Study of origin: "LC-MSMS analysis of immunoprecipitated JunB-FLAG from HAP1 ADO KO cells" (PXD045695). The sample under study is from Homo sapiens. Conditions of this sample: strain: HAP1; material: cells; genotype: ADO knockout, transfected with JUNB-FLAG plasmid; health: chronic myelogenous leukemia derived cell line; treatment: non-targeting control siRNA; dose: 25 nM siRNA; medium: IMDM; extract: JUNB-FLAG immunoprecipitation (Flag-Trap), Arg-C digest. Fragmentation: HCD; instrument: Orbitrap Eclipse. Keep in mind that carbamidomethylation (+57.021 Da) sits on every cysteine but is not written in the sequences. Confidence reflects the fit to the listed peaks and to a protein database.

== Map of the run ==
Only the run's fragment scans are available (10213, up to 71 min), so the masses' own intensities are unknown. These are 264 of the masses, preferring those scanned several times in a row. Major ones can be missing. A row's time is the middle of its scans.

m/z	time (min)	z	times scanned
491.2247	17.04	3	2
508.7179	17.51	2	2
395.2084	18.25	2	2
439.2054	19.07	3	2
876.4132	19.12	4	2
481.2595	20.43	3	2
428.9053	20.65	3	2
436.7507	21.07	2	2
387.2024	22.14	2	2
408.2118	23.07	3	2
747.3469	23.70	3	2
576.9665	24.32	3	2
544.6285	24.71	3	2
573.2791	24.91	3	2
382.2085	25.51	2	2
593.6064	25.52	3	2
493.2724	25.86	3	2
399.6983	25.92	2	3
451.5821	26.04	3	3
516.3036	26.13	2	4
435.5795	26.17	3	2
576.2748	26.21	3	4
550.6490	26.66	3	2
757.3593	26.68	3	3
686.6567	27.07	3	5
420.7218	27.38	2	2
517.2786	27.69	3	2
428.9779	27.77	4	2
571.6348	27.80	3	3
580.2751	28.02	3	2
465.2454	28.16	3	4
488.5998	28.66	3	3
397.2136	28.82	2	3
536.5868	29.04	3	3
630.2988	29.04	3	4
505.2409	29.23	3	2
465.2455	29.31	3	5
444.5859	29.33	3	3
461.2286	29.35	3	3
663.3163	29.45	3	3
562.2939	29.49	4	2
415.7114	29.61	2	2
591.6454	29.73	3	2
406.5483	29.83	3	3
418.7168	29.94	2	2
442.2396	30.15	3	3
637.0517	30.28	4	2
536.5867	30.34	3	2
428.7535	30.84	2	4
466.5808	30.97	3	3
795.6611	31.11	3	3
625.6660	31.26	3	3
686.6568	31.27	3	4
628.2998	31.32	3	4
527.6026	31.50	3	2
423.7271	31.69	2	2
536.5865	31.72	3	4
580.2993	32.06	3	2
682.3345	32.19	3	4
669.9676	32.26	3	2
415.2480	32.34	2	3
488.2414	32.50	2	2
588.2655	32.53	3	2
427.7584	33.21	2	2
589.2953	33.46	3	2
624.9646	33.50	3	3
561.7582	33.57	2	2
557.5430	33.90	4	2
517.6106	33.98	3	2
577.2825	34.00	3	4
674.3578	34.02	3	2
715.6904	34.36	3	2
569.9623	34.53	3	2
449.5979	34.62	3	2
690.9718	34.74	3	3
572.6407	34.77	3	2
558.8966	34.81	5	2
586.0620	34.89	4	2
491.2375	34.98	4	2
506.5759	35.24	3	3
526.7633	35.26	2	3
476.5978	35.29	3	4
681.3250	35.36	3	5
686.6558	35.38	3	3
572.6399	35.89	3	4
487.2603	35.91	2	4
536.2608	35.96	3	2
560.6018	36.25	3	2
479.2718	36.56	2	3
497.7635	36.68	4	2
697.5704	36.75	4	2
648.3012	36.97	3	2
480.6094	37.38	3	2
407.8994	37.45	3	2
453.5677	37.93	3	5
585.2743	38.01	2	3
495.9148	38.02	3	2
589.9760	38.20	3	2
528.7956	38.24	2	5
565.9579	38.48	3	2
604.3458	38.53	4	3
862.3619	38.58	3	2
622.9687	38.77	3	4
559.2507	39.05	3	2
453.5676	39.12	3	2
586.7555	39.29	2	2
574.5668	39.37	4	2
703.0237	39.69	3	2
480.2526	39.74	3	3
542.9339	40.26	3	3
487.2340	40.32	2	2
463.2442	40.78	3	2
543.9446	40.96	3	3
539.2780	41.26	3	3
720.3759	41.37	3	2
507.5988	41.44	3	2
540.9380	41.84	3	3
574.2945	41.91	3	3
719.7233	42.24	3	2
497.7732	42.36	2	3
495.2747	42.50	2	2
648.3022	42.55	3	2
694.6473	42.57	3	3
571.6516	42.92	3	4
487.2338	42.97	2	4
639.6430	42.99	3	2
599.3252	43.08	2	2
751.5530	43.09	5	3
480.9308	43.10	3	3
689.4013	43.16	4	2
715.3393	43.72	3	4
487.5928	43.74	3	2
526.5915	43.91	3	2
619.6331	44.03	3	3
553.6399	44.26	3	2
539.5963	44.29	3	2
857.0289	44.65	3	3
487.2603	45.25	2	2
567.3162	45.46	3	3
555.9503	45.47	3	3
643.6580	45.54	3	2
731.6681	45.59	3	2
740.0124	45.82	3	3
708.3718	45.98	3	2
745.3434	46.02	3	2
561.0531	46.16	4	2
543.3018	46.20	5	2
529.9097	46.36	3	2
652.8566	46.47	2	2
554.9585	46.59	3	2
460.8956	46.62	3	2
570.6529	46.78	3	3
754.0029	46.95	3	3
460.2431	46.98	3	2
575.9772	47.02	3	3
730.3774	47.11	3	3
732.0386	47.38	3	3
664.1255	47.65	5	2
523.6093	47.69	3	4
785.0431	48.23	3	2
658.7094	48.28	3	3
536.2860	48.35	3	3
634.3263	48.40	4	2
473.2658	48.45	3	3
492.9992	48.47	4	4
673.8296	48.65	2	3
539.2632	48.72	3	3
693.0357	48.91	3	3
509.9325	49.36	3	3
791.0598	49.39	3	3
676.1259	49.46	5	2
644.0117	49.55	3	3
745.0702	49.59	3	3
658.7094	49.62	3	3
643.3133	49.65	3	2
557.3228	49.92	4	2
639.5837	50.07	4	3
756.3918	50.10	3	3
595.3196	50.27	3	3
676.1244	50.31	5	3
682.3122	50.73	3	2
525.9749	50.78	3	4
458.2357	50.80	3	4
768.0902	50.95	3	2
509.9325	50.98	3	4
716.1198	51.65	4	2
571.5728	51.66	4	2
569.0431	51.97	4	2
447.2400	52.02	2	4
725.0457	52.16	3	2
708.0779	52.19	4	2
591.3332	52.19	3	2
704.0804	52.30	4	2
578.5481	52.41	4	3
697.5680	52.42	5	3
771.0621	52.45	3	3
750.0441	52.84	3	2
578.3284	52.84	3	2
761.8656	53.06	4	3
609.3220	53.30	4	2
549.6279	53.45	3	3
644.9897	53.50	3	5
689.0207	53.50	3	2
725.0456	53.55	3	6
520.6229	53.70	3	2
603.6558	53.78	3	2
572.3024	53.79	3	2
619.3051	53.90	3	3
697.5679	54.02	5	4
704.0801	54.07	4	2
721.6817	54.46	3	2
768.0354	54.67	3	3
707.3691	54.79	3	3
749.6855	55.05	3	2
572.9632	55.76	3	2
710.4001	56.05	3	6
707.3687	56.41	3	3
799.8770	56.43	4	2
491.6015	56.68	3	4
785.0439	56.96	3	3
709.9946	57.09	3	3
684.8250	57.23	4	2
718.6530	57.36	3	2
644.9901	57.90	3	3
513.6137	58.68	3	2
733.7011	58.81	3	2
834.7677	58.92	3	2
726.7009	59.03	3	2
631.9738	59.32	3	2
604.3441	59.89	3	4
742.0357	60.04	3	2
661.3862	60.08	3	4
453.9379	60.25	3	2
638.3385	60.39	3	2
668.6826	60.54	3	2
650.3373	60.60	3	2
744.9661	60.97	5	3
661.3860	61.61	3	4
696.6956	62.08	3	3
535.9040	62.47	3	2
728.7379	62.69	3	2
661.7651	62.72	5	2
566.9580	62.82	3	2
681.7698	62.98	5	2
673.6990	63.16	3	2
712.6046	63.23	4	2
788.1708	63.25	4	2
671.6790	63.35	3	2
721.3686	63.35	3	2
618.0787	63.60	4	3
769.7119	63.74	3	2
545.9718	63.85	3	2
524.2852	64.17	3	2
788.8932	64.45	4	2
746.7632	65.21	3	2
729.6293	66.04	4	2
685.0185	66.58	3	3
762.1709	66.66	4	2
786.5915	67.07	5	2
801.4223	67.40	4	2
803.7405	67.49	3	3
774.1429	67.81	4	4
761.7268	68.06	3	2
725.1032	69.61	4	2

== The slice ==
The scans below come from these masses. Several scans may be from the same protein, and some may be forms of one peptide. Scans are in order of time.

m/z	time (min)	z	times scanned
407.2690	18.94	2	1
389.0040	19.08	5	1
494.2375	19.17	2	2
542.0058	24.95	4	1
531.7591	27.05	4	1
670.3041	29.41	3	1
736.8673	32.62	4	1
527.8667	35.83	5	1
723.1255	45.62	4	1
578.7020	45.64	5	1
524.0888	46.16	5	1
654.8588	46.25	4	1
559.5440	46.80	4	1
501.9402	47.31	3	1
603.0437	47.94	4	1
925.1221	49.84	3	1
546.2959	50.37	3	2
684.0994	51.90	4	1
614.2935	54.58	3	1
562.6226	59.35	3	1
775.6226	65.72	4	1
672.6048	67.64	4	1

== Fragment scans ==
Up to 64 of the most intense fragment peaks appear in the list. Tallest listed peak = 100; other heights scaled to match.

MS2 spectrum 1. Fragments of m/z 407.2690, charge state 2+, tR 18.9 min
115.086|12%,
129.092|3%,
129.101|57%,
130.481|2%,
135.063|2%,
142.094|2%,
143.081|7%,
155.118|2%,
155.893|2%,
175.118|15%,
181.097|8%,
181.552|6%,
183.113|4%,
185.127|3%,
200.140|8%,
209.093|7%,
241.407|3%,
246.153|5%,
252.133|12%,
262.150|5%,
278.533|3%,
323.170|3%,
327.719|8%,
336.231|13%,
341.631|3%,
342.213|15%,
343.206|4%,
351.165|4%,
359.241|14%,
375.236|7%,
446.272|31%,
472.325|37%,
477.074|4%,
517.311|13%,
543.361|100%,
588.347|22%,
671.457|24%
Annotation: 175.118 = y1 +R | 246.153 = y2 +A | 359.241 = y3 +L | 472.325 = y4 +L | 543.361 = y5 +A | 671.457 = y6 +K | 336.231 = y6 2+ | 143.081 = b2 +AA | 342.213 = b4 +KA | 327.719 = y6-NH3 2+ | 115.086 = a2 | 185.127 = int AL | 200.140 = int AK
Matches: {"AAKALLAR": "very strong"}
Source protein: Glutamate--cysteine ligase regulatory subunit (GCLM, P48507)

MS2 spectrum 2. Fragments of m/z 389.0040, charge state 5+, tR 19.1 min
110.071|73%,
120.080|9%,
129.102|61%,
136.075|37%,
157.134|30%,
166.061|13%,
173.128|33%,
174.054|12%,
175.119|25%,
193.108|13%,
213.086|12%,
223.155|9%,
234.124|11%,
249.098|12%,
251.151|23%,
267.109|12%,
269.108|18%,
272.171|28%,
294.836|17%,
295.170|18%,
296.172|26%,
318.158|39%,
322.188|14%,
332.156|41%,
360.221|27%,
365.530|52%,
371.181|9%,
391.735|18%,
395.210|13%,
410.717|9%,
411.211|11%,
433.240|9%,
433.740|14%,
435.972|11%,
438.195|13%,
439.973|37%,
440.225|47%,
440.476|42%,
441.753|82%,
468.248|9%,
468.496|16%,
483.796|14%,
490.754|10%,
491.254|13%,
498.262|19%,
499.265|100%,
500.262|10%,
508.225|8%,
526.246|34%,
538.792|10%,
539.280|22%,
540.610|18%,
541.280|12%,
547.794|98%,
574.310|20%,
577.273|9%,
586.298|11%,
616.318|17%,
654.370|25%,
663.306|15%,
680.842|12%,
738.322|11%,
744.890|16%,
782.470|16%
Annotation: 175.119 = y1 +R | 272.171 = y2 +P | 296.172 = y4 2+ +YR | 360.221 = y5 2+ +K | 441.753 = y6 2+ +Y | 294.836 = y6 3+ | 499.265 = y7 2+ +D | 547.794 = y8 2+ +P | 365.530 = y8 3+ | 616.318 = y9 2+ +H | 411.211 = y9 3+ | 680.842 = y10 2+ +E | 744.890 = y11 2+ +K | 540.610 = y12 3+ +M | 586.298 = y13 3+ +H | 322.188 = b3 +ALH | 574.310 = y4-NH3 | 433.240 = y6-NH3 2+ | 490.754 = y7-NH3 2+ | 538.792 = y8-H2O 2+ | 539.280 = y8-NH3 2+ | 157.134 = a2 | 213.086 = int PD | 223.155 = int LH-CO | 249.098 = int EH-H2O | 251.151 = int LH | 267.109 = int EH | 269.108 = int HM | 526.246 = int HMKE | 110.071 = imm H | 136.075 = imm Y | 295.170 = y6 3+ isotope
Matches: {"ALHMKEHPDYKYRPR": "very strong"}
Source protein: Transcription factor SOX-2 (SOX2, P48431) (or a close relative)

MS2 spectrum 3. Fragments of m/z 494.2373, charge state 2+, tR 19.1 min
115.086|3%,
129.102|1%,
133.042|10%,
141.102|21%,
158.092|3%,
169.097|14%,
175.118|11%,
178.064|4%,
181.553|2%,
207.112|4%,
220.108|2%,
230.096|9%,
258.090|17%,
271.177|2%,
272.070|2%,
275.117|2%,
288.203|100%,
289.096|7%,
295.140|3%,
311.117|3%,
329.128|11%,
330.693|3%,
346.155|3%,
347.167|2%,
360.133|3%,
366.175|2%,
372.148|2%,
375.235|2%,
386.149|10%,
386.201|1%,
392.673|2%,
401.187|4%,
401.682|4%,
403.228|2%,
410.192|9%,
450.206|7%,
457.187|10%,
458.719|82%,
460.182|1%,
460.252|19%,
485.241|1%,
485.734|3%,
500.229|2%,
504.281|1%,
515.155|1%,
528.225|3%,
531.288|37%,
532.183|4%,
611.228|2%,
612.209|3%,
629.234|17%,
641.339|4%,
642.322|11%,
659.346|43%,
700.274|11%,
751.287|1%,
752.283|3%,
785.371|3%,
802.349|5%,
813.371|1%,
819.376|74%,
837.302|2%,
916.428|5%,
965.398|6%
Annotation: 175.118 = y1 +R | 288.203 = y2 +L | 403.228 = y3 +D | 460.252 = y4 +G | 531.288 = y5 +A | 659.346 = y6 +Q | 819.376 = y7 +C | 410.192 = y7 2+ | 916.428 = y8 +P | 458.719 = y8 2+ | 169.097 = b2 +AP | 329.128 = b3 +C | 457.187 = b4 +Q | 528.225 = b5 +A | 700.274 = b7 +GD | 158.092 = y1-NH3 | 271.177 = y2-NH3 | 386.201 = y3-NH3 | 641.339 = y6-H2O | 642.322 = y6-NH3 | 802.349 = y7-NH3 | 401.187 = y7-H2O 2+ | 401.682 = y7-NH3 2+ | 450.206 = y8-NH3 2+ | 311.117 = b3-H2O | 141.102 = a2 | 500.229 = a5 | 230.096 = int PC-CO | 258.090 = int PC | 289.096 = int CQ | 360.133 = int CQA | 372.148 = int QAGD | 386.149 = int PCQ | 629.234 = int PCQAGD | 133.042 = imm C(cam)
Matches: {"APCQAGDLR": "very strong"}
Source protein: Transcription factor SOX-2 (SOX2, P48431)

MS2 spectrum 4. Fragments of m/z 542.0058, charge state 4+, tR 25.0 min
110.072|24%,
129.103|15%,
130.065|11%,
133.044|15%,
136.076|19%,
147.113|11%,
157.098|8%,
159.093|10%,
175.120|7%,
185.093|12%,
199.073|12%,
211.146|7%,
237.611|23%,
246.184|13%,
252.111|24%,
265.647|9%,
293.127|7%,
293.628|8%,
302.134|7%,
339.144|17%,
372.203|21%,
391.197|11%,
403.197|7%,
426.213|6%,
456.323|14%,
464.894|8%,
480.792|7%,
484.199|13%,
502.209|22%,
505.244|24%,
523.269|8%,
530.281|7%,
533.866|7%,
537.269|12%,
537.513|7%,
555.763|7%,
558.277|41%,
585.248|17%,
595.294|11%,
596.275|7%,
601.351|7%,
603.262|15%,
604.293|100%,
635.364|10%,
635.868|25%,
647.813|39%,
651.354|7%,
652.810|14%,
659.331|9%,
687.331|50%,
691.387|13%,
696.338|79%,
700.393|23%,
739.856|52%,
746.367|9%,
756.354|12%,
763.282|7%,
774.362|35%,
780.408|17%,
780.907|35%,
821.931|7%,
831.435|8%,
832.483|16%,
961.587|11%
Annotation: 175.120 = y1 +R | 391.197 = y3 +SE | 505.244 = y8 2+ | 555.763 = y9 2+ +T | 604.293 = y10 2+ +P | 403.197 = y10 3+ | 647.813 = y11 2+ +S | 696.338 = y12 2+ +P | 739.856 = y13 2+ +S | 372.203 = b3 +RSQ | 558.277 = b4 +W | 687.331 = b5 +E | 774.362 = b6 +S | 595.294 = y10-H2O 2+ | 756.354 = b6-H2O | 659.331 = a5 | 746.367 = a6 | 537.513 = p-H2O 4+ | 157.098 = int SP-CO | 185.093 = int SP | 136.076 = imm Y | 159.093 = imm W
Matches: {"RSQWESPSPTPSYRDSER": "very strong"}
Source protein: Pre-mRNA-splicing factor ATP-dependent RNA helicase PRP16 (DHX38, Q92620)

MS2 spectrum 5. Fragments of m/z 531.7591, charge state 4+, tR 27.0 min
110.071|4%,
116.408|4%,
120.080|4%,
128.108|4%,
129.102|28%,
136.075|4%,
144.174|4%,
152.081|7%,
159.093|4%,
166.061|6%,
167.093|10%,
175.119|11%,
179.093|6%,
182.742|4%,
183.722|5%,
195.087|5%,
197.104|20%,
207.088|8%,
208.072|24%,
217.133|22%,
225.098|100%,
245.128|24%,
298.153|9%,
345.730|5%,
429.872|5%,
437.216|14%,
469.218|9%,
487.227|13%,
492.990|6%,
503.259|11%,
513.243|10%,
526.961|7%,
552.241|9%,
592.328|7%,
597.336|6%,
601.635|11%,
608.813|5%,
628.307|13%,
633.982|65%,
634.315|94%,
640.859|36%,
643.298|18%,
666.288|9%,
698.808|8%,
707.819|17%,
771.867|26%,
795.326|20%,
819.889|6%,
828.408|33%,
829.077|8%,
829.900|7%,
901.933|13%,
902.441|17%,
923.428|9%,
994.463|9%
Annotation: 175.119 = y1 +R | 437.216 = y3 +FD | 552.241 = y4 +D | 666.288 = y5 +N | 795.326 = y6 +E | 923.428 = y7 +K | 994.463 = y8 +A | 643.298 = y10 2+ +YQ | 707.819 = y11 2+ +E | 771.867 = y12 2+ +K | 828.408 = y13 2+ +I | 901.933 = y14 2+ +F | 601.635 = y14 3+ | 633.982 = y15 3+ +P | 225.098 = b2 +SH | 469.218 = b4 +PF | 698.808 = y11-H2O 2+ | 819.889 = y13-NH3 2+ | 207.088 = b2-H2O | 197.104 = a2 | 217.133 = int PF-CO | 245.128 = int PF | 110.071 = imm H | 120.080 = imm F | 136.075 = imm Y | 634.315 = y15 3+ isotope | 902.441 = y14 2+ isotope
Matches: {"SHPFIKEYQAKENDFDR": "very strong"}
Source protein: Coatomer subunit epsilon (COPE, O14579)

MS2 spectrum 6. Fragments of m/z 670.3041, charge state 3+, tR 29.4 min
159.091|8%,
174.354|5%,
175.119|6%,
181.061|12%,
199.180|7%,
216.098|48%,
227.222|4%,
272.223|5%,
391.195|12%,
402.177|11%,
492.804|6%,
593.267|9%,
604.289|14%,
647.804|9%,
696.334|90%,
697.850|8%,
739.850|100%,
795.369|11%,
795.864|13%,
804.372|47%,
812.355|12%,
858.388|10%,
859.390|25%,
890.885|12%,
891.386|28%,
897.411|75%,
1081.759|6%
Compared with scan 4, the neutral mass is about 156.10 Da lighter. The peaks in common include that scan's y1, y3, y10 2+, y11 2+, y12 2+ and y13 2+. Shifted by that mass: that scan's b3 to 216.098 (b2 here), b4 to 402.177 (b3 here).
Annotation: 175.119 = y1 +R | 391.195 = y3 +SE | 604.289 = y10 2+ | 647.804 = y11 2+ +S | 696.334 = y12 2+ +P | 739.850 = y13 2+ +S | 804.372 = y14 2+ +E | 897.411 = y15 2+ +W | 216.098 = b2 +SQ | 402.177 = b3 +W | 795.369 = y14-H2O 2+ | 795.864 = y14-NH3 2+ | 159.091 = imm W
Matches: {"SQWESPSPTPSYRDSER": "very strong"}
Source protein: Pre-mRNA-splicing factor ATP-dependent RNA helicase PRP16 (DHX38, Q92620)

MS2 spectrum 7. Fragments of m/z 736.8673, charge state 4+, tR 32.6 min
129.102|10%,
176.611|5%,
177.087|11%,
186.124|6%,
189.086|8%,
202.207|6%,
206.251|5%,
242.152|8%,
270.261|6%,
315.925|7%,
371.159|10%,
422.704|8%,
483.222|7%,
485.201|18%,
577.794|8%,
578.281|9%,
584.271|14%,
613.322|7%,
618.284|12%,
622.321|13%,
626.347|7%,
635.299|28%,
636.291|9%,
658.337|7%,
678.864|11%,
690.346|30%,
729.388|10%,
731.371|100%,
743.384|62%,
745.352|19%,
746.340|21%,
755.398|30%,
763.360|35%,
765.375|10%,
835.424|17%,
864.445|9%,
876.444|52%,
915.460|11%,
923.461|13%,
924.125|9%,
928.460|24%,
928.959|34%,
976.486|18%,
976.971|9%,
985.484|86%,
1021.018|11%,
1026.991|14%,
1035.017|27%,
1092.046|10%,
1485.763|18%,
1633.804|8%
Annotation: 177.087 = y2 +TG | 635.299 = y6 | 763.360 = y7 +Q | 876.444 = y8 +I | 618.284 = b6 | 731.371 = b7 +L | 915.460 = b9 +PS | 622.321 = b12 2+ +KEA | 678.864 = b13 2+ +L | 1485.763 = b14 +E | 743.384 = b14 2+ | 835.424 = b16 2+ +PS | 928.460 = b18 2+ +GE | 985.484 = b19 2+ +N | 1035.017 = b20 2+ +V | 690.346 = b20 3+ | 923.461 = b26 3+ | 745.352 = y7-H2O | 746.340 = y7-NH3 | 577.794 = b11-H2O 2+ | 578.281 = b11-NH3 2+ | 613.322 = b12-H2O 2+ | 976.486 = b19-H2O 2+ | 976.971 = b19-NH3 2+ | 189.086 = int ST | 242.152 = int IQ | 371.159 = int EPSG | 485.201 = int PSGEN | 584.271 = int PSGENV | 928.959 = b18 2+ isotope
Matches: {"TGRESSLPSKEALEPSGENVIQNKESTG": "strong"}
Source protein: Erlin-1 (ERLIN1, O75477)

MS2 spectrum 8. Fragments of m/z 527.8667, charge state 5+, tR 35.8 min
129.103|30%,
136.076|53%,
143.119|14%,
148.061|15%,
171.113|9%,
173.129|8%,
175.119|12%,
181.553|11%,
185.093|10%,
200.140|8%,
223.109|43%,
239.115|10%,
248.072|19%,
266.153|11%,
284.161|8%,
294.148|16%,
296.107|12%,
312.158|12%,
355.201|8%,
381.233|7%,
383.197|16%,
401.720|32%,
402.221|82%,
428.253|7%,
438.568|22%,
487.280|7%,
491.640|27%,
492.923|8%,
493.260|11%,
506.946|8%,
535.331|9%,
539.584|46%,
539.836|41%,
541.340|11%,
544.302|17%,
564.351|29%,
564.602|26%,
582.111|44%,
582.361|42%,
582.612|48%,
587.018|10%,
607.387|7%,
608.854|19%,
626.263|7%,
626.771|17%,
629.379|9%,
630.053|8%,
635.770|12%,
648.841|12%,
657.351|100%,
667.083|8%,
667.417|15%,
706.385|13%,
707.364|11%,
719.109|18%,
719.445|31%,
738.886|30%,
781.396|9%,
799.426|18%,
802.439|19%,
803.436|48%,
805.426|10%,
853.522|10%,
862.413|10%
Annotation: 175.119 = y1 +R | 487.280 = y8 2+ | 544.302 = y9 2+ +N | 657.351 = y11 2+ +PE | 438.568 = y11 3+ | 738.886 = y12 2+ +Y | 492.923 = y12 3+ | 862.413 = y14 2+ +SC | 200.140 = b2 +AK | 428.253 = b4 +EV | 541.340 = b5 +L | 799.426 = b7 +EE | 648.841 = y11-NH3 2+ | 312.158 = b3-NH3 | 136.076 = imm Y | 493.260 = y12 3+ isotope
Matches: {"AKEVLEEISCYPENNDAKELKR": "strong"}
Source protein: Peripheral plasma membrane protein CASK (CASK, O14936)

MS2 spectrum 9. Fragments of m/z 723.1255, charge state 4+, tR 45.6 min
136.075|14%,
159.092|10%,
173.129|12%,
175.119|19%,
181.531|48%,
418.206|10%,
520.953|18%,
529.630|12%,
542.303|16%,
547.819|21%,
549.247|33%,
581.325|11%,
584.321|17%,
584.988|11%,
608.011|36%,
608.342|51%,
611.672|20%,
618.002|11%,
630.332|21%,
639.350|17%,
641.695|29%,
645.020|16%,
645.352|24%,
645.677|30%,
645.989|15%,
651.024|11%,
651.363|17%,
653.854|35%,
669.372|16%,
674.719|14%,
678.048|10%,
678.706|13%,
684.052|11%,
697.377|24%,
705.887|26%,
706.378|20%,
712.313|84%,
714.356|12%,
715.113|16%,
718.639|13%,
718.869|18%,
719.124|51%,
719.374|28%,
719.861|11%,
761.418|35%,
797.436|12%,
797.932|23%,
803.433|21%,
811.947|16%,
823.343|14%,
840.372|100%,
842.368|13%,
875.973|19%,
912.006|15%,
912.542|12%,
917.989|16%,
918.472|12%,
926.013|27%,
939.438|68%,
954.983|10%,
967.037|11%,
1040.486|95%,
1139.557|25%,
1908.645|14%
Annotation: 175.119 = y1 +R | 418.206 = y3 +QD | 549.247 = y4 +M | 712.313 = y5 +Y | 840.372 = y6 +Q | 939.438 = y7 +V | 1040.486 = y8 +T | 1139.557 = y9 +V | 542.303 = b5 | 639.350 = b6 +P | 547.819 = b9 2+ +WLR | 653.854 = b11 2+ +PD | 697.377 = b12 2+ +S | 761.418 = b13 2+ +K | 811.947 = b14 2+ +T | 875.973 = b15 2+ +Q | 584.321 = b15 3+ | 651.024 = b17 3+ +VT | 684.052 = b18 3+ +V | 823.343 = y6-NH3 | 645.352 = b11-NH3 2+ | 803.433 = b14-NH3 2+ | 967.037 = b17-H2O 2+ | 718.869 = p-NH3 4+ | 136.075 = imm Y | 159.092 = imm W | 651.363 = b17 3+ isotope | 719.124 = p-NH3 4+ isotope | 719.374 = p-NH3 4+ 2nd isotope
Matches: {"RNGTLPWLRPDSKTQVTVQYMQDR": "very strong"}
Source protein: S-adenosylmethionine synthase isoform type-2 (MAT2A, P31153)

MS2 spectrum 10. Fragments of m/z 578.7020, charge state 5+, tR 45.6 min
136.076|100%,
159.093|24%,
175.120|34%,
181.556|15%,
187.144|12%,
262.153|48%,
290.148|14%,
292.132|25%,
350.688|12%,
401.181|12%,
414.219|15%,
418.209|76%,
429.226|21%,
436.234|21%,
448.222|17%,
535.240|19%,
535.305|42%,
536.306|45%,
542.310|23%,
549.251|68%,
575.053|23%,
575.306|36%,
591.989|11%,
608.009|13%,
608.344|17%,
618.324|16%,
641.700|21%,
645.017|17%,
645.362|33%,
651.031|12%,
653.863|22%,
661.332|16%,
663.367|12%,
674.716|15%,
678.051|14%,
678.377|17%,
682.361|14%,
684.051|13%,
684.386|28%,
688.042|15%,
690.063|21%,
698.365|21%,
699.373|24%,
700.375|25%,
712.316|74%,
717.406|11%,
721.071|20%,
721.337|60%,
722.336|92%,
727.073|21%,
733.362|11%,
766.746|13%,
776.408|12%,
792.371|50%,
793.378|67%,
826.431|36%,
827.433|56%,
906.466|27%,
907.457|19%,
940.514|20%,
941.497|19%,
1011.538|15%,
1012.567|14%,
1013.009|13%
Same neutral mass as scan 9, in a different charge state and at about the same time. The peaks in common include scan 9's b5, b11 2+, b17 3+, b18 3+, y1, y3, y4 and y5.
Annotation: 175.120 = y1 +R | 290.148 = y2 +D | 418.209 = y3 +Q | 549.251 = y4 +M | 712.316 = y5 +Y | 429.226 = b4 | 542.310 = b5 +L | 653.863 = b11 2+ | 651.031 = b17 3+ | 684.051 = b18 3+ +V | 401.181 = y3-NH3 | 575.306 = p-NH3 5+ | 136.076 = imm Y | 159.093 = imm W | 684.386 = b18 3+ isotope
Matches: {"RNGTLPWLRPDSKTQVTVQYMQDR": "strong"}
Source protein: S-adenosylmethionine synthase isoform type-2 (MAT2A, P31153)

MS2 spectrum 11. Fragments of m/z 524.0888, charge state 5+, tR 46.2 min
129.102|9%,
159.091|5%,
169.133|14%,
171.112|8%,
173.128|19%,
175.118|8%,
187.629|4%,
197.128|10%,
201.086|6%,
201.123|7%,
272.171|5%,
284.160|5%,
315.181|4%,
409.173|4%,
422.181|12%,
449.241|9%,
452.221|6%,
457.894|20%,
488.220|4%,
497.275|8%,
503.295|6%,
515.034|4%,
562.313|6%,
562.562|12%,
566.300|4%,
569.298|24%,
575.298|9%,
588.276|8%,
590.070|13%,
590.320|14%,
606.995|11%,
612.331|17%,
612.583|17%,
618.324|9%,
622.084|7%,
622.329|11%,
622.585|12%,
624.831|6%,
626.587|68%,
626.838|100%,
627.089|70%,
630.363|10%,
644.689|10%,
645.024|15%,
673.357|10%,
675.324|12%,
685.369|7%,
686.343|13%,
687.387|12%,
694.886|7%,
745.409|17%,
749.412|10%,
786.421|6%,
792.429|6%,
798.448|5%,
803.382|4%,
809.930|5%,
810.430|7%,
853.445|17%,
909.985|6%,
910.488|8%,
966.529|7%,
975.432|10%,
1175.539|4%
Annotation: 175.118 = y1 +R | 187.629 = y3 2+ +AK | 503.295 = y4 +E | 618.324 = y5 +D | 630.363 = y10 2+ | 694.886 = y11 2+ +E | 745.409 = y12 2+ +T | 497.275 = y12 3+ | 809.930 = y13 2+ +E | 853.445 = y14 2+ +S | 569.298 = y14 3+ | 909.985 = y15 2+ +L | 606.995 = y15 3+ | 966.529 = y16 2+ +L | 644.689 = y16 3+ | 687.387 = y17 3+ +K | 749.412 = y18 3+ +W | 792.429 = y19 3+ +E | 171.112 = b2 +LG | 685.369 = b6 | 798.448 = b7 +L | 159.091 = imm W | 645.024 = y16 3+ isotope | 810.430 = y13 2+ isotope | 910.488 = y15 2+ isotope
Matches: {"LGAEWKLLSETEKRPFIDEAKR": "very strong"}
Source protein: Transcription factor SOX-2 (SOX2, P48431)

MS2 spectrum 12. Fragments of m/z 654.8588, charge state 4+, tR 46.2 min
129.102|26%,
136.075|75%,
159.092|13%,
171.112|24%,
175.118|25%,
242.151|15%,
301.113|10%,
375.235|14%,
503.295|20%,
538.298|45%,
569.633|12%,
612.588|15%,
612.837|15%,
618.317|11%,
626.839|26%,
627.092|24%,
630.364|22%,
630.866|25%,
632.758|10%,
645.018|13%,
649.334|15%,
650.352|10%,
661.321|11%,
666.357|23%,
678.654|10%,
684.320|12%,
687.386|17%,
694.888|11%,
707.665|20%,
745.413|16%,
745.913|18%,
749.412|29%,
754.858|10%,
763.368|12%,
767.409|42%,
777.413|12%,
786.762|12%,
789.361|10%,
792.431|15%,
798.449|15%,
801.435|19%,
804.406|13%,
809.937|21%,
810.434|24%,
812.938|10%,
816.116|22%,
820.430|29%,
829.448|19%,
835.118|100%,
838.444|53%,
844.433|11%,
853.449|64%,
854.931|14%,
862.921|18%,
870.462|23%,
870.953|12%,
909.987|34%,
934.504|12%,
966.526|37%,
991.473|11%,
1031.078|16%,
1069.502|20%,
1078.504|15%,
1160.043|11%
The same neutral mass as scan 11, in a different charge state and at about the same time. The peaks in common include scan 11's y12 2+, y13 2+, y14 2+, y15 2+, y16 2+, y17 3+, y18 3+ and y19 3+.
Annotation: 175.118 = y1 +R | 503.295 = y4 +EAK | 618.317 = y5 +D | 630.364 = y10 2+ | 694.888 = y11 2+ +E | 745.413 = y12 2+ +T | 809.937 = y13 2+ +E | 853.449 = y14 2+ +S | 909.987 = y15 2+ +L | 966.526 = y16 2+ +L | 687.386 = y17 3+ +K | 749.412 = y18 3+ +W | 792.431 = y19 3+ +E | 816.116 = y20 3+ +A | 835.118 = y21 3+ +G | 171.112 = b2 +LG | 242.151 = b3 +A | 798.449 = b7 | 844.433 = y14-H2O 2+ | 812.938 = b14-NH3 2+ | 934.504 = b16-H2O 2+ | 650.352 = p-H2O 4+ | 159.092 = imm W | 630.866 = y10 2+ isotope | 745.913 = y12 2+ isotope | 810.434 = y13 2+ isotope
Matches: {"LGAEWKLLSETEKRPFIDEAKR": "very strong"}
Source protein: Transcription factor SOX-2 (SOX2, P48431)

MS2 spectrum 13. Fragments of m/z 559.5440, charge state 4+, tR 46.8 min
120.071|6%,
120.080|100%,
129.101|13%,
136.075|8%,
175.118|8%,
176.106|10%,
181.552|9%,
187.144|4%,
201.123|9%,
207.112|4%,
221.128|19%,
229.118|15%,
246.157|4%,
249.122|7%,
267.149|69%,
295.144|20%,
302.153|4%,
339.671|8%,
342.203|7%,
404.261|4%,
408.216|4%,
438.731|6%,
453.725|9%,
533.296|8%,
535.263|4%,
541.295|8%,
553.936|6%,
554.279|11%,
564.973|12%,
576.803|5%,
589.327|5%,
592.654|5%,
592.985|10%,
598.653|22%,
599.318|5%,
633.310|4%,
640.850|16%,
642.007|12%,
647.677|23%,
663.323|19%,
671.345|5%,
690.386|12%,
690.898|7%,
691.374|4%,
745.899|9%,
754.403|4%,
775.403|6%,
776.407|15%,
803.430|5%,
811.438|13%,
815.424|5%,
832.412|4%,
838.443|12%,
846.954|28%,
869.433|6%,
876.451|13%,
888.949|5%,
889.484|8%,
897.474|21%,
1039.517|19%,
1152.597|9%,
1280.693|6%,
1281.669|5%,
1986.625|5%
Annotation: 175.118 = y1 +R | 404.261 = y3 +KT | 221.128 = y5 3+ +QE | 775.403 = y6 +N | 876.451 = y7 +T | 438.731 = y7 2+ | 1039.517 = y8 +Y | 1152.597 = y9 +I | 576.803 = y9 2+ | 1280.693 = y10 +K | 640.850 = y10 2+ | 690.386 = y11 2+ +V | 811.438 = y13 2+ +NQ | 541.295 = y13 3+ | 846.954 = y14 2+ +A | 564.973 = y14 3+ | 897.474 = y15 2+ +T | 598.653 = y15 3+ | 647.677 = y16 3+ +F | 295.144 = b2 +FF | 745.899 = y12-NH3 2+ | 838.443 = y14-NH3 2+ | 671.345 = b11-H2O 2+ | 267.149 = a2 | 249.122 = int FT | 120.080 = imm F | 136.075 = imm Y
Matches: {"FFFTANQVKIYTNQEKTR": "very strong"}
Source protein: U6 snRNA phosphodiesterase 1 (USB1, Q9BQ65)

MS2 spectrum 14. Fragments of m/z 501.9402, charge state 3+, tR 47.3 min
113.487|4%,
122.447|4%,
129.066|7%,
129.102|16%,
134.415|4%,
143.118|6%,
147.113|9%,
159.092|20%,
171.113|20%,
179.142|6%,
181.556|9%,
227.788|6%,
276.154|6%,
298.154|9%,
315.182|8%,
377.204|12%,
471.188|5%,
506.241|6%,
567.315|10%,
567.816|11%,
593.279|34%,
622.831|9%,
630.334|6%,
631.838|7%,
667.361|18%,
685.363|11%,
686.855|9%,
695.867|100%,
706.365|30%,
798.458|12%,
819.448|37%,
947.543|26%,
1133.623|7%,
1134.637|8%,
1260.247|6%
Against scan 11, this peptide measures about 1112.61 Da lighter. Recurring here: that scan's b2, b6 and b7.
Annotation: 147.113 = y1 +K | 276.154 = y2 +E | 377.204 = y3 +T | 506.241 = y4 +E | 593.279 = y5 +S | 706.365 = y6 +L | 819.448 = y7 +L | 947.543 = y8 +K | 1133.623 = y9 +W | 567.315 = y9 2+ | 631.838 = y10 2+ +E | 667.361 = y11 2+ +A | 695.867 = y12 2+ +G | 171.113 = b2 +LG | 685.363 = b6 | 798.458 = b7 +L | 129.102 = y1-H2O | 622.831 = y10-H2O 2+ | 686.855 = y12-H2O 2+ | 143.118 = a2 | 129.066 = int GA | 315.182 = int WK | 159.092 = imm W | 567.816 = y9 2+ isotope
Matches: {"LGAEWKLLSETEK": "very strong"}
Source protein: Transcription factor SOX-2 (SOX2, P48431)

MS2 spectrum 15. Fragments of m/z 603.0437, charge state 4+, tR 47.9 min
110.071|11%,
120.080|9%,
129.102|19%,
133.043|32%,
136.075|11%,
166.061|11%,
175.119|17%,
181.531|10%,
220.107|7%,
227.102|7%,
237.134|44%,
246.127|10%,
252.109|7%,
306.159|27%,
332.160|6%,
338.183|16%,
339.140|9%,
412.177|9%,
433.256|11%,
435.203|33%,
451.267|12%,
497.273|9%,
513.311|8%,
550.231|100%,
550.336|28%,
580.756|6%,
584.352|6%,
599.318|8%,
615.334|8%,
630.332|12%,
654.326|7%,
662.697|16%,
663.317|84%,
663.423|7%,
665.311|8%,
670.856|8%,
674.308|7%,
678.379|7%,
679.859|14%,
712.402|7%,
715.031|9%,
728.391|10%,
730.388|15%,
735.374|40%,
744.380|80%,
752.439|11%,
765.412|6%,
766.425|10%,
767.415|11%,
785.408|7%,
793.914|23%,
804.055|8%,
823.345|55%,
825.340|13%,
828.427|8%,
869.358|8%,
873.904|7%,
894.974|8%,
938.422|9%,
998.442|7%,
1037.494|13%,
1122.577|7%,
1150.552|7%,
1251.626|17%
Annotation: 175.119 = y1 +R | 306.159 = y2 +M | 435.203 = y3 +E | 550.231 = y4 +D | 663.317 = y5 +L | 332.160 = y5 2+ | 823.345 = y6 +C | 412.177 = y6 2+ | 237.134 = b2 +VH | 338.183 = b3 +T | 451.267 = b4 +I | 550.336 = b5 +V | 663.423 = b6 +I | 615.334 = b11 2+ | 679.859 = b12 2+ +E | 744.380 = b13 2+ +E | 793.914 = b14 2+ +V | 433.256 = b4-H2O | 670.856 = b12-H2O 2+ | 735.374 = b13-H2O 2+ | 785.408 = b14-NH3 2+ | 110.071 = imm H | 133.043 = imm C(cam)
Matches: {"VHTIVISVQHDEEVCLDEMR": "very strong"}
Source protein: S-adenosylmethionine synthase isoform type-2 (MAT2A, P31153)

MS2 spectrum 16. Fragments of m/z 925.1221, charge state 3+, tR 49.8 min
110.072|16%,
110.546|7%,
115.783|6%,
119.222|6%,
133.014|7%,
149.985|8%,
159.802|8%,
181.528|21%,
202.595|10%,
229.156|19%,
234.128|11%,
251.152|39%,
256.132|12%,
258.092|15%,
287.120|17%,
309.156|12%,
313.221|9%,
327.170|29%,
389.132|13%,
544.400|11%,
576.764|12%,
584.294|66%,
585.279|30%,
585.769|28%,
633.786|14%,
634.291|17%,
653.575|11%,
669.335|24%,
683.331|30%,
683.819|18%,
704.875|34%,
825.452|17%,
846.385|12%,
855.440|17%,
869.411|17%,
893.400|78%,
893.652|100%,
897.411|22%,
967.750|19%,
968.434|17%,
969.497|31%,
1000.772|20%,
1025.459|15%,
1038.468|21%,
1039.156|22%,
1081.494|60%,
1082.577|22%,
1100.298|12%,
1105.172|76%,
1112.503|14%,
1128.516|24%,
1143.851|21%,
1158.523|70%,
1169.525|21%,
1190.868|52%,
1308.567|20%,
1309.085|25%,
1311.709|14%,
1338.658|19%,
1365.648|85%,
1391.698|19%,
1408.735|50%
Annotation: 287.120 = y2 +HM | 584.294 = y5 +PLS | 855.440 = y8 +GTL | 969.497 = y9 +N | 1082.577 = y10 +I | 1408.735 = y14 | 704.875 = y14 2+ | 251.152 = b2 +LH | 897.411 = b7 | 1025.459 = b8 +Q | 1112.503 = b9 +S | 1169.525 = b10 +G | 633.786 = b11 2+ +P | 1365.648 = b12 +V | 683.331 = b12 2+ | 1391.698 = y14-NH3 | 576.764 = b10-NH3 2+ | 869.411 = a7 | 256.132 = int PGT | 327.170 = int PGTA | 110.072 = imm H | 634.291 = b11 2+ isotope
Matches: {"LHMSQHYQSGPVPGTAINGTLPLSHM": "strong"}
Source protein: Transcription factor SOX-2 (SOX2, P48431)

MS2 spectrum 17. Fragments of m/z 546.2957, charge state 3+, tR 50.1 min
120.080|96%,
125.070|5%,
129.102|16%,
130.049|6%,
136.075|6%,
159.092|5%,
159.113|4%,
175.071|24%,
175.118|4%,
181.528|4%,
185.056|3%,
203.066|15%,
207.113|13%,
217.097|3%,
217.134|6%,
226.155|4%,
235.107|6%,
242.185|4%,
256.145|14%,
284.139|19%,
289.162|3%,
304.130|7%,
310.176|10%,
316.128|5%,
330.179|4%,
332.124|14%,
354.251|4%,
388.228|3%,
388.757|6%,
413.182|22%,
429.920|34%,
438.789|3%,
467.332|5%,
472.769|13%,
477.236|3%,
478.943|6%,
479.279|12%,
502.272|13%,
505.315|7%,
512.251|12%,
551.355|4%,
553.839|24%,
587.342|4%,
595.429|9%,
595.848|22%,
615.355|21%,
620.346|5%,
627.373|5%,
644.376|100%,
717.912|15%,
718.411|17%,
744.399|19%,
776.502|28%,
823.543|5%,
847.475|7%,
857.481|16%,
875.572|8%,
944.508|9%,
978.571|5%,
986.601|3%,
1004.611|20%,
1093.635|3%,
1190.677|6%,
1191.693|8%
Annotation: 310.176 = y2 +KY | 551.355 = y4 +KL | 776.502 = y6 +PK | 388.757 = y6 2+ | 875.572 = y7 +V | 1004.611 = y8 +E | 595.848 = y9 2+ +W | 644.376 = y10 2+ +P | 429.920 = y10 3+ | 717.912 = y11 2+ +F | 478.943 = y11 3+ | 203.066 = b2 +DS | 986.601 = y8-H2O | 587.342 = y9-NH3 2+ | 185.056 = b2-H2O | 332.124 = b3-H2O | 175.071 = a2 | 207.113 = int SF-CO | 217.097 = int SF-H2O | 226.155 = int PK | 235.107 = int SF | 242.185 = int KL | 256.145 = int PW-CO | 284.139 = int PW | 316.128 = int WE | 354.251 = int PKK | 413.182 = int PWE | 467.332 = int PKKL | 512.251 = int PWEV | 595.429 = int PKKLK | 120.080 = imm F | 136.075 = imm Y | 159.092 = imm W | 718.411 = y11 2+ isotope
Matches: {"DSFPWEVPKKLKY": "very strong"}
Source protein: S-adenosylmethionine synthase isoform type-2 (MAT2A, P31153)

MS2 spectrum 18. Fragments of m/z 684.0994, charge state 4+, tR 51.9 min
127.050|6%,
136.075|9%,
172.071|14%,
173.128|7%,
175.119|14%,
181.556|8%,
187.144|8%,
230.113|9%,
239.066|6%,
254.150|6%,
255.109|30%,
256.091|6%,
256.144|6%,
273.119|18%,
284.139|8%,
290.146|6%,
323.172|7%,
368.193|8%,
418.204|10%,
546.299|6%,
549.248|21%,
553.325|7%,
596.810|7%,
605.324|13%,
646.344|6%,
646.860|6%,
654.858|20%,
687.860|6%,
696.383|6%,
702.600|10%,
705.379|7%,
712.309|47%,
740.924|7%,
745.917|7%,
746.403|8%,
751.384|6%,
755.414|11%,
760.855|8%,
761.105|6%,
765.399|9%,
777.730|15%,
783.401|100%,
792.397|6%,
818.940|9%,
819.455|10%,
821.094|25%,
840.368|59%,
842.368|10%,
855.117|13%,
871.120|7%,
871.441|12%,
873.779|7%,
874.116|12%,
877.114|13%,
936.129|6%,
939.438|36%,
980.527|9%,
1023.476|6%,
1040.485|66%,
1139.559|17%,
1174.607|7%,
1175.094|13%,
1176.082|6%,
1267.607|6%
Relative to scan 9, the neutral mass is about 156.10 Da lighter. Shared peaks include scan 9's y1, y3, y4, y5, y6, y7, y8 and y9.
Annotation: 175.119 = y1 +R | 290.146 = y2 +D | 418.204 = y3 +Q | 549.248 = y4 +M | 712.309 = y5 +Y | 840.368 = y6 +Q | 939.438 = y7 +V | 1040.485 = y8 +T | 1139.559 = y9 +V | 1267.607 = y10 +Q | 792.397 = y13 2+ +SKT | 1174.607 = y19 2+ | 783.401 = y19 3+ | 821.094 = y20 3+ +L | 873.779 = y22 3+ +GT | 172.071 = b2 +NG | 273.119 = b3 +T | 255.109 = b3-H2O | 256.091 = b3-NH3 | 368.193 = b4-H2O | 765.399 = b7-NH3 | 230.113 = int TQ | 256.144 = int PW-CO | 284.139 = int PW | 553.325 = int PWLR | 136.075 = imm Y | 874.116 = y22 3+ isotope
Matches: {"NGTLPWLRPDSKTQVTVQYMQDR": "very strong"}
Source protein: S-adenosylmethionine synthase isoform type-2 (MAT2A, P31153)

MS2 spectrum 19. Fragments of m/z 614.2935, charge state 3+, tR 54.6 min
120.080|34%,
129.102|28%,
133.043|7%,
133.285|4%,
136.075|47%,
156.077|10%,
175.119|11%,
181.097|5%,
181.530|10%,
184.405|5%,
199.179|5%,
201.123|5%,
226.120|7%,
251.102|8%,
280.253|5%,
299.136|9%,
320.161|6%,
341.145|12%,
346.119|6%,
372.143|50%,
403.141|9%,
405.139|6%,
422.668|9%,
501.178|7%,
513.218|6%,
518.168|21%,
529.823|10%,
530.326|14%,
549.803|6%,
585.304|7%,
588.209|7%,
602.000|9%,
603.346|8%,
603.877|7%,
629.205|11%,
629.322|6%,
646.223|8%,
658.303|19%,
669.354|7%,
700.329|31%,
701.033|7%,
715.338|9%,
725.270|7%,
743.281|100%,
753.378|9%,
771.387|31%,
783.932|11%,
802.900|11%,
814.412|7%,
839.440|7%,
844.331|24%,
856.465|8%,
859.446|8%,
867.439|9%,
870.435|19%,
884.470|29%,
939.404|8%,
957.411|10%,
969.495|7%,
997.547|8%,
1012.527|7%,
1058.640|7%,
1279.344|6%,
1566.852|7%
Annotation: 156.077 = y1 +H | 403.141 = y3 +CS | 518.168 = y4 +D | 646.223 = y5 +Q | 743.281 = y6 +P | 372.143 = y6 2+ | 844.331 = y7 +T | 422.668 = y7 2+ | 957.411 = y8 +L | 658.303 = b7 | 771.387 = b8 +L | 884.470 = b9 +L | 997.547 = b10 +L | 629.205 = y5-NH3 | 725.270 = y6-H2O | 939.404 = y8-H2O | 753.378 = b8-H2O | 867.439 = b9-NH3 | 226.120 = int PQ | 341.145 = int PQD | 346.119 = int CGQ | 501.178 = int PQDC | 588.209 = int PQDCS | 133.043 = imm C(cam)
Matches: {"AGLCGQALLLTPQDCSH": "very strong"}
Source protein: Actin maturation protease (ACTMAP, Q5BKX5)

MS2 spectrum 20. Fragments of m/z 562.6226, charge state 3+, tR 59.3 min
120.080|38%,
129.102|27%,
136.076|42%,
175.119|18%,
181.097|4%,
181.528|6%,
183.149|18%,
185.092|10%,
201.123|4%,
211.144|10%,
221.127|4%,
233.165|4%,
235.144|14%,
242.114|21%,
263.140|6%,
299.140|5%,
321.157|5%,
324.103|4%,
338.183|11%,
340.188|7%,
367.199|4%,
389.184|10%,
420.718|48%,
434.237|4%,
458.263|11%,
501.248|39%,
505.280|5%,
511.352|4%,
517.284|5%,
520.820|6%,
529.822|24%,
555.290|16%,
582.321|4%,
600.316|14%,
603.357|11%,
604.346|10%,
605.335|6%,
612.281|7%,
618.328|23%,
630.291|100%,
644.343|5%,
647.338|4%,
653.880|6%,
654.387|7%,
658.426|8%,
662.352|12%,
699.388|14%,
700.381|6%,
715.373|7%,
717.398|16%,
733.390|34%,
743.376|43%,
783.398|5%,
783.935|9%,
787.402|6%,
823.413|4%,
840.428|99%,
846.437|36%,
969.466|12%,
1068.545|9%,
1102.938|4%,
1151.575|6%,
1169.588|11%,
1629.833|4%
Annotation: 175.119 = y1 +R | 338.183 = y2 +Y | 501.248 = y3 +Y | 630.291 = y4 +E | 743.376 = y5 +L | 840.428 = y6 +P | 420.718 = y6 2+ | 969.466 = y7 +E | 1068.545 = y8 +V | 1169.588 = y9 +T | 185.092 = b2 +[+42.0106]-AA | 242.114 = b3 +G | 389.184 = b4 +F | 517.284 = b5 +K | 618.328 = b6 +T | 717.398 = b7 +V | 846.437 = b8 +E | 321.157 = y2-NH3 | 612.281 = y4-H2O | 1151.575 = y9-H2O | 600.316 = b6-H2O | 699.388 = b7-H2O | 183.149 = int PL-CO | 201.123 = int TV | 211.144 = int PL | 340.188 = int EPL | 458.263 = int KTVE | 120.080 = imm F | 136.076 = imm Y
Matches: {"[+42.0106]-AAGFKTVEPLEYYR": "very strong"}
Source protein: Exosome complex component RRP43 (EXOSC8, Q96B26)

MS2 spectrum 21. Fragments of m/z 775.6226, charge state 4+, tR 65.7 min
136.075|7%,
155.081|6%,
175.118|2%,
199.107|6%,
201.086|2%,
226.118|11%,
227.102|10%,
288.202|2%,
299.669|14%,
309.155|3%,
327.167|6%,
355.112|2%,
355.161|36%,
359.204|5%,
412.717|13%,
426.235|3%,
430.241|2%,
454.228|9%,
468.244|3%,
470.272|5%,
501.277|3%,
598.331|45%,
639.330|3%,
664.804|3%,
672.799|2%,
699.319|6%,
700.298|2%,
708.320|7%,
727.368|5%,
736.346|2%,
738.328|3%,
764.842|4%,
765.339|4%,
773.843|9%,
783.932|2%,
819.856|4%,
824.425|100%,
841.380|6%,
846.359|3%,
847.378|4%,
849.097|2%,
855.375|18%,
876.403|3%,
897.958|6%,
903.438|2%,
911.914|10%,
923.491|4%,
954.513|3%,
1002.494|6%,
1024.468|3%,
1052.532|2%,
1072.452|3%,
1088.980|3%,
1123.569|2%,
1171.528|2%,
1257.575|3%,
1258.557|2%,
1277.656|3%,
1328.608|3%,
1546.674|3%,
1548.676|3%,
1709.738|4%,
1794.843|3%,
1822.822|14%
Annotation: 175.118 = y1 +R | 359.204 = y3 +PS | 430.241 = y4 +A | 501.277 = y5 +A | 598.331 = y6 +P | 299.669 = y6 2+ | 727.368 = y7 +E | 824.425 = y8 +P | 412.717 = y8 2+ | 923.491 = y9 +V | 1052.532 = y10 +E | 1123.569 = y11 +A | 1277.656 = y13 +PG | 639.330 = y13 2+ | 1328.608 = b12 | 664.804 = b12 2+ | 708.320 = b13 2+ +S | 1546.674 = b14 +M | 773.843 = b14 2+ | 1709.738 = b15 +Y | 855.375 = b15 2+ | 1822.822 = b16 +L | 911.914 = b16 2+ | 1024.468 = b19 2+ +PGA | 1088.980 = b20 2+ +E | 699.319 = b13-H2O 2+ | 764.842 = b14-H2O 2+ | 765.339 = b14-NH3 2+ | 846.359 = b15-H2O 2+ | 155.081 = int PG | 199.107 = int PE-CO | 201.086 = int AE | 226.118 = int PGA | 227.102 = int PE | 327.167 = int AAPS | 355.161 = int PGAE | 454.228 = int PGAEV | 136.075 = imm Y
Matches: {"APCQAGDLRDMISMYLPGAEVPEPAAPSR": "very strong"}
Source protein: Transcription factor SOX-2 (SOX2, P48431)

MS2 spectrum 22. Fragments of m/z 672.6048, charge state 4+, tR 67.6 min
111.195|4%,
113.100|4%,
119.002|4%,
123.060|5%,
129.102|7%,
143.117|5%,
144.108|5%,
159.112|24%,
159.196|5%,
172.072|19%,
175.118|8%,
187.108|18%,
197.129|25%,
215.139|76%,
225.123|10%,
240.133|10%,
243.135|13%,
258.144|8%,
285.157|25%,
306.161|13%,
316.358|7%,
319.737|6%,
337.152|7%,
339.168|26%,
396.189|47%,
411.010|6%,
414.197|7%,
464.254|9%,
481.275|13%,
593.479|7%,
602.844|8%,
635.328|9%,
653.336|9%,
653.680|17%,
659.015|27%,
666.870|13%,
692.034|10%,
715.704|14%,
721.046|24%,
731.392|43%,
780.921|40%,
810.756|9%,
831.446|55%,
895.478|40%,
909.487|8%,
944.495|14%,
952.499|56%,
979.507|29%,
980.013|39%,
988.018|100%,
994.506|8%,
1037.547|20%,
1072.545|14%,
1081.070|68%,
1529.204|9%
Annotation: 175.118 = y1 +R | 306.161 = y2 +M | 602.844 = y9 2+ | 666.870 = y10 2+ +Q | 731.392 = y11 2+ +E | 780.921 = y12 2+ +V | 831.446 = y13 2+ +T | 895.478 = y14 2+ +Q | 952.499 = y15 2+ +N | 635.328 = y15 3+ | 988.018 = y16 2+ +A | 659.015 = y16 3+ | 1037.547 = y17 2+ +V | 692.034 = y17 3+ | 1081.070 = y18 2+ +S | 721.046 = y18 3+ | 243.135 = b2 +EI | 414.197 = b4 +NG | 979.507 = y16-NH3 2+ | 1072.545 = y18-NH3 2+ | 225.123 = b2-H2O | 339.168 = b3-H2O | 396.189 = b4-H2O | 215.139 = a2 | 159.112 = int SV-CO | 172.072 = int NG | 187.108 = int SV | 240.133 = int GIS-H2O | 258.144 = int GIS | 285.157 = int ING | 980.013 = y16-NH3 2+ isotope
Matches: {"EINGISVANQTVEQLQKMLREMR": "very strong"}
Source protein: Peripheral plasma membrane protein CASK (CASK, O14936)

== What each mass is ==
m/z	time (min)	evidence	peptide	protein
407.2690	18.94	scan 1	AAKALLAR	GCLM
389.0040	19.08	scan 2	ALHMKEHPDYKYRPR	SOX2 (or a close relative)
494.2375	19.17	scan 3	APCQAGDLR	SOX2
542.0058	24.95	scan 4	RSQWESPSPTPSYRDSER	DHX38
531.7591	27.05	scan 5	SHPFIKEYQAKENDFDR	COPE
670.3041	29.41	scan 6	SQWESPSPTPSYRDSER	DHX38
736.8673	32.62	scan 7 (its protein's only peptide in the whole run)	TGRESSLPSKEALEPSGENVIQNKESTG	ERLIN1 (rests on one peptide)
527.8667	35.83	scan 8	AKEVLEEISCYPENNDAKELKR	CASK
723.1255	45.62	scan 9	RNGTLPWLRPDSKTQVTVQYMQDR	MAT2A
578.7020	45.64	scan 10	RNGTLPWLRPDSKTQVTVQYMQDR	MAT2A
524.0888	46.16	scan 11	LGAEWKLLSETEKRPFIDEAKR	SOX2
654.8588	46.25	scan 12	LGAEWKLLSETEKRPFIDEAKR	SOX2
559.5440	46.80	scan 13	FFFTANQVKIYTNQEKTR	USB1
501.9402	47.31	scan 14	LGAEWKLLSETEK	SOX2
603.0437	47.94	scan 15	VHTIVISVQHDEEVCLDEMR	MAT2A
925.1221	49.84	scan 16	LHMSQHYQSGPVPGTAINGTLPLSHM	SOX2
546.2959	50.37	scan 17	DSFPWEVPKKLKY	MAT2A
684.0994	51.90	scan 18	NGTLPWLRPDSKTQVTVQYMQDR	MAT2A
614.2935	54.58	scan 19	AGLCGQALLLTPQDCSH	ACTMAP
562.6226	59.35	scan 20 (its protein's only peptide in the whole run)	[+42.0106]-AAGFKTVEPLEYYR	EXOSC8 (rests on one peptide)
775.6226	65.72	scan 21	APCQAGDLRDMISMYLPGAEVPEPAAPSR	SOX2
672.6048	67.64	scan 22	EINGISVANQTVEQLQKMLREMR	CASK

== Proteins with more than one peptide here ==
- Scans 2, 3, 11, 12, 14, 16 and 21: 6 peptides of Transcription factor SOX-2 (SOX2, P48431). These scans cover residues 75-96, 99-113 and 263-317 of its 317 residues. 1 of the peptides could also come from a close relative.
- Scans 4 and 6: 2 peptides of Pre-mRNA-splicing factor ATP-dependent RNA helicase PRP16 (DHX38, Q92620). These scans cover residues 227-244 of its 1227 residues.
- Scans 8 and 22: 2 peptides of Peripheral plasma membrane protein CASK (CASK, O14936). These scans cover residues 409-430 and 538-560 of its 926 residues.
- Scans 9, 10, 15, 17 and 18: 4 peptides of S-adenosylmethionine synthase isoform type-2 (MAT2A, P31153). These scans cover residues 169-192, 200-219 and 383-395 of its 395 residues.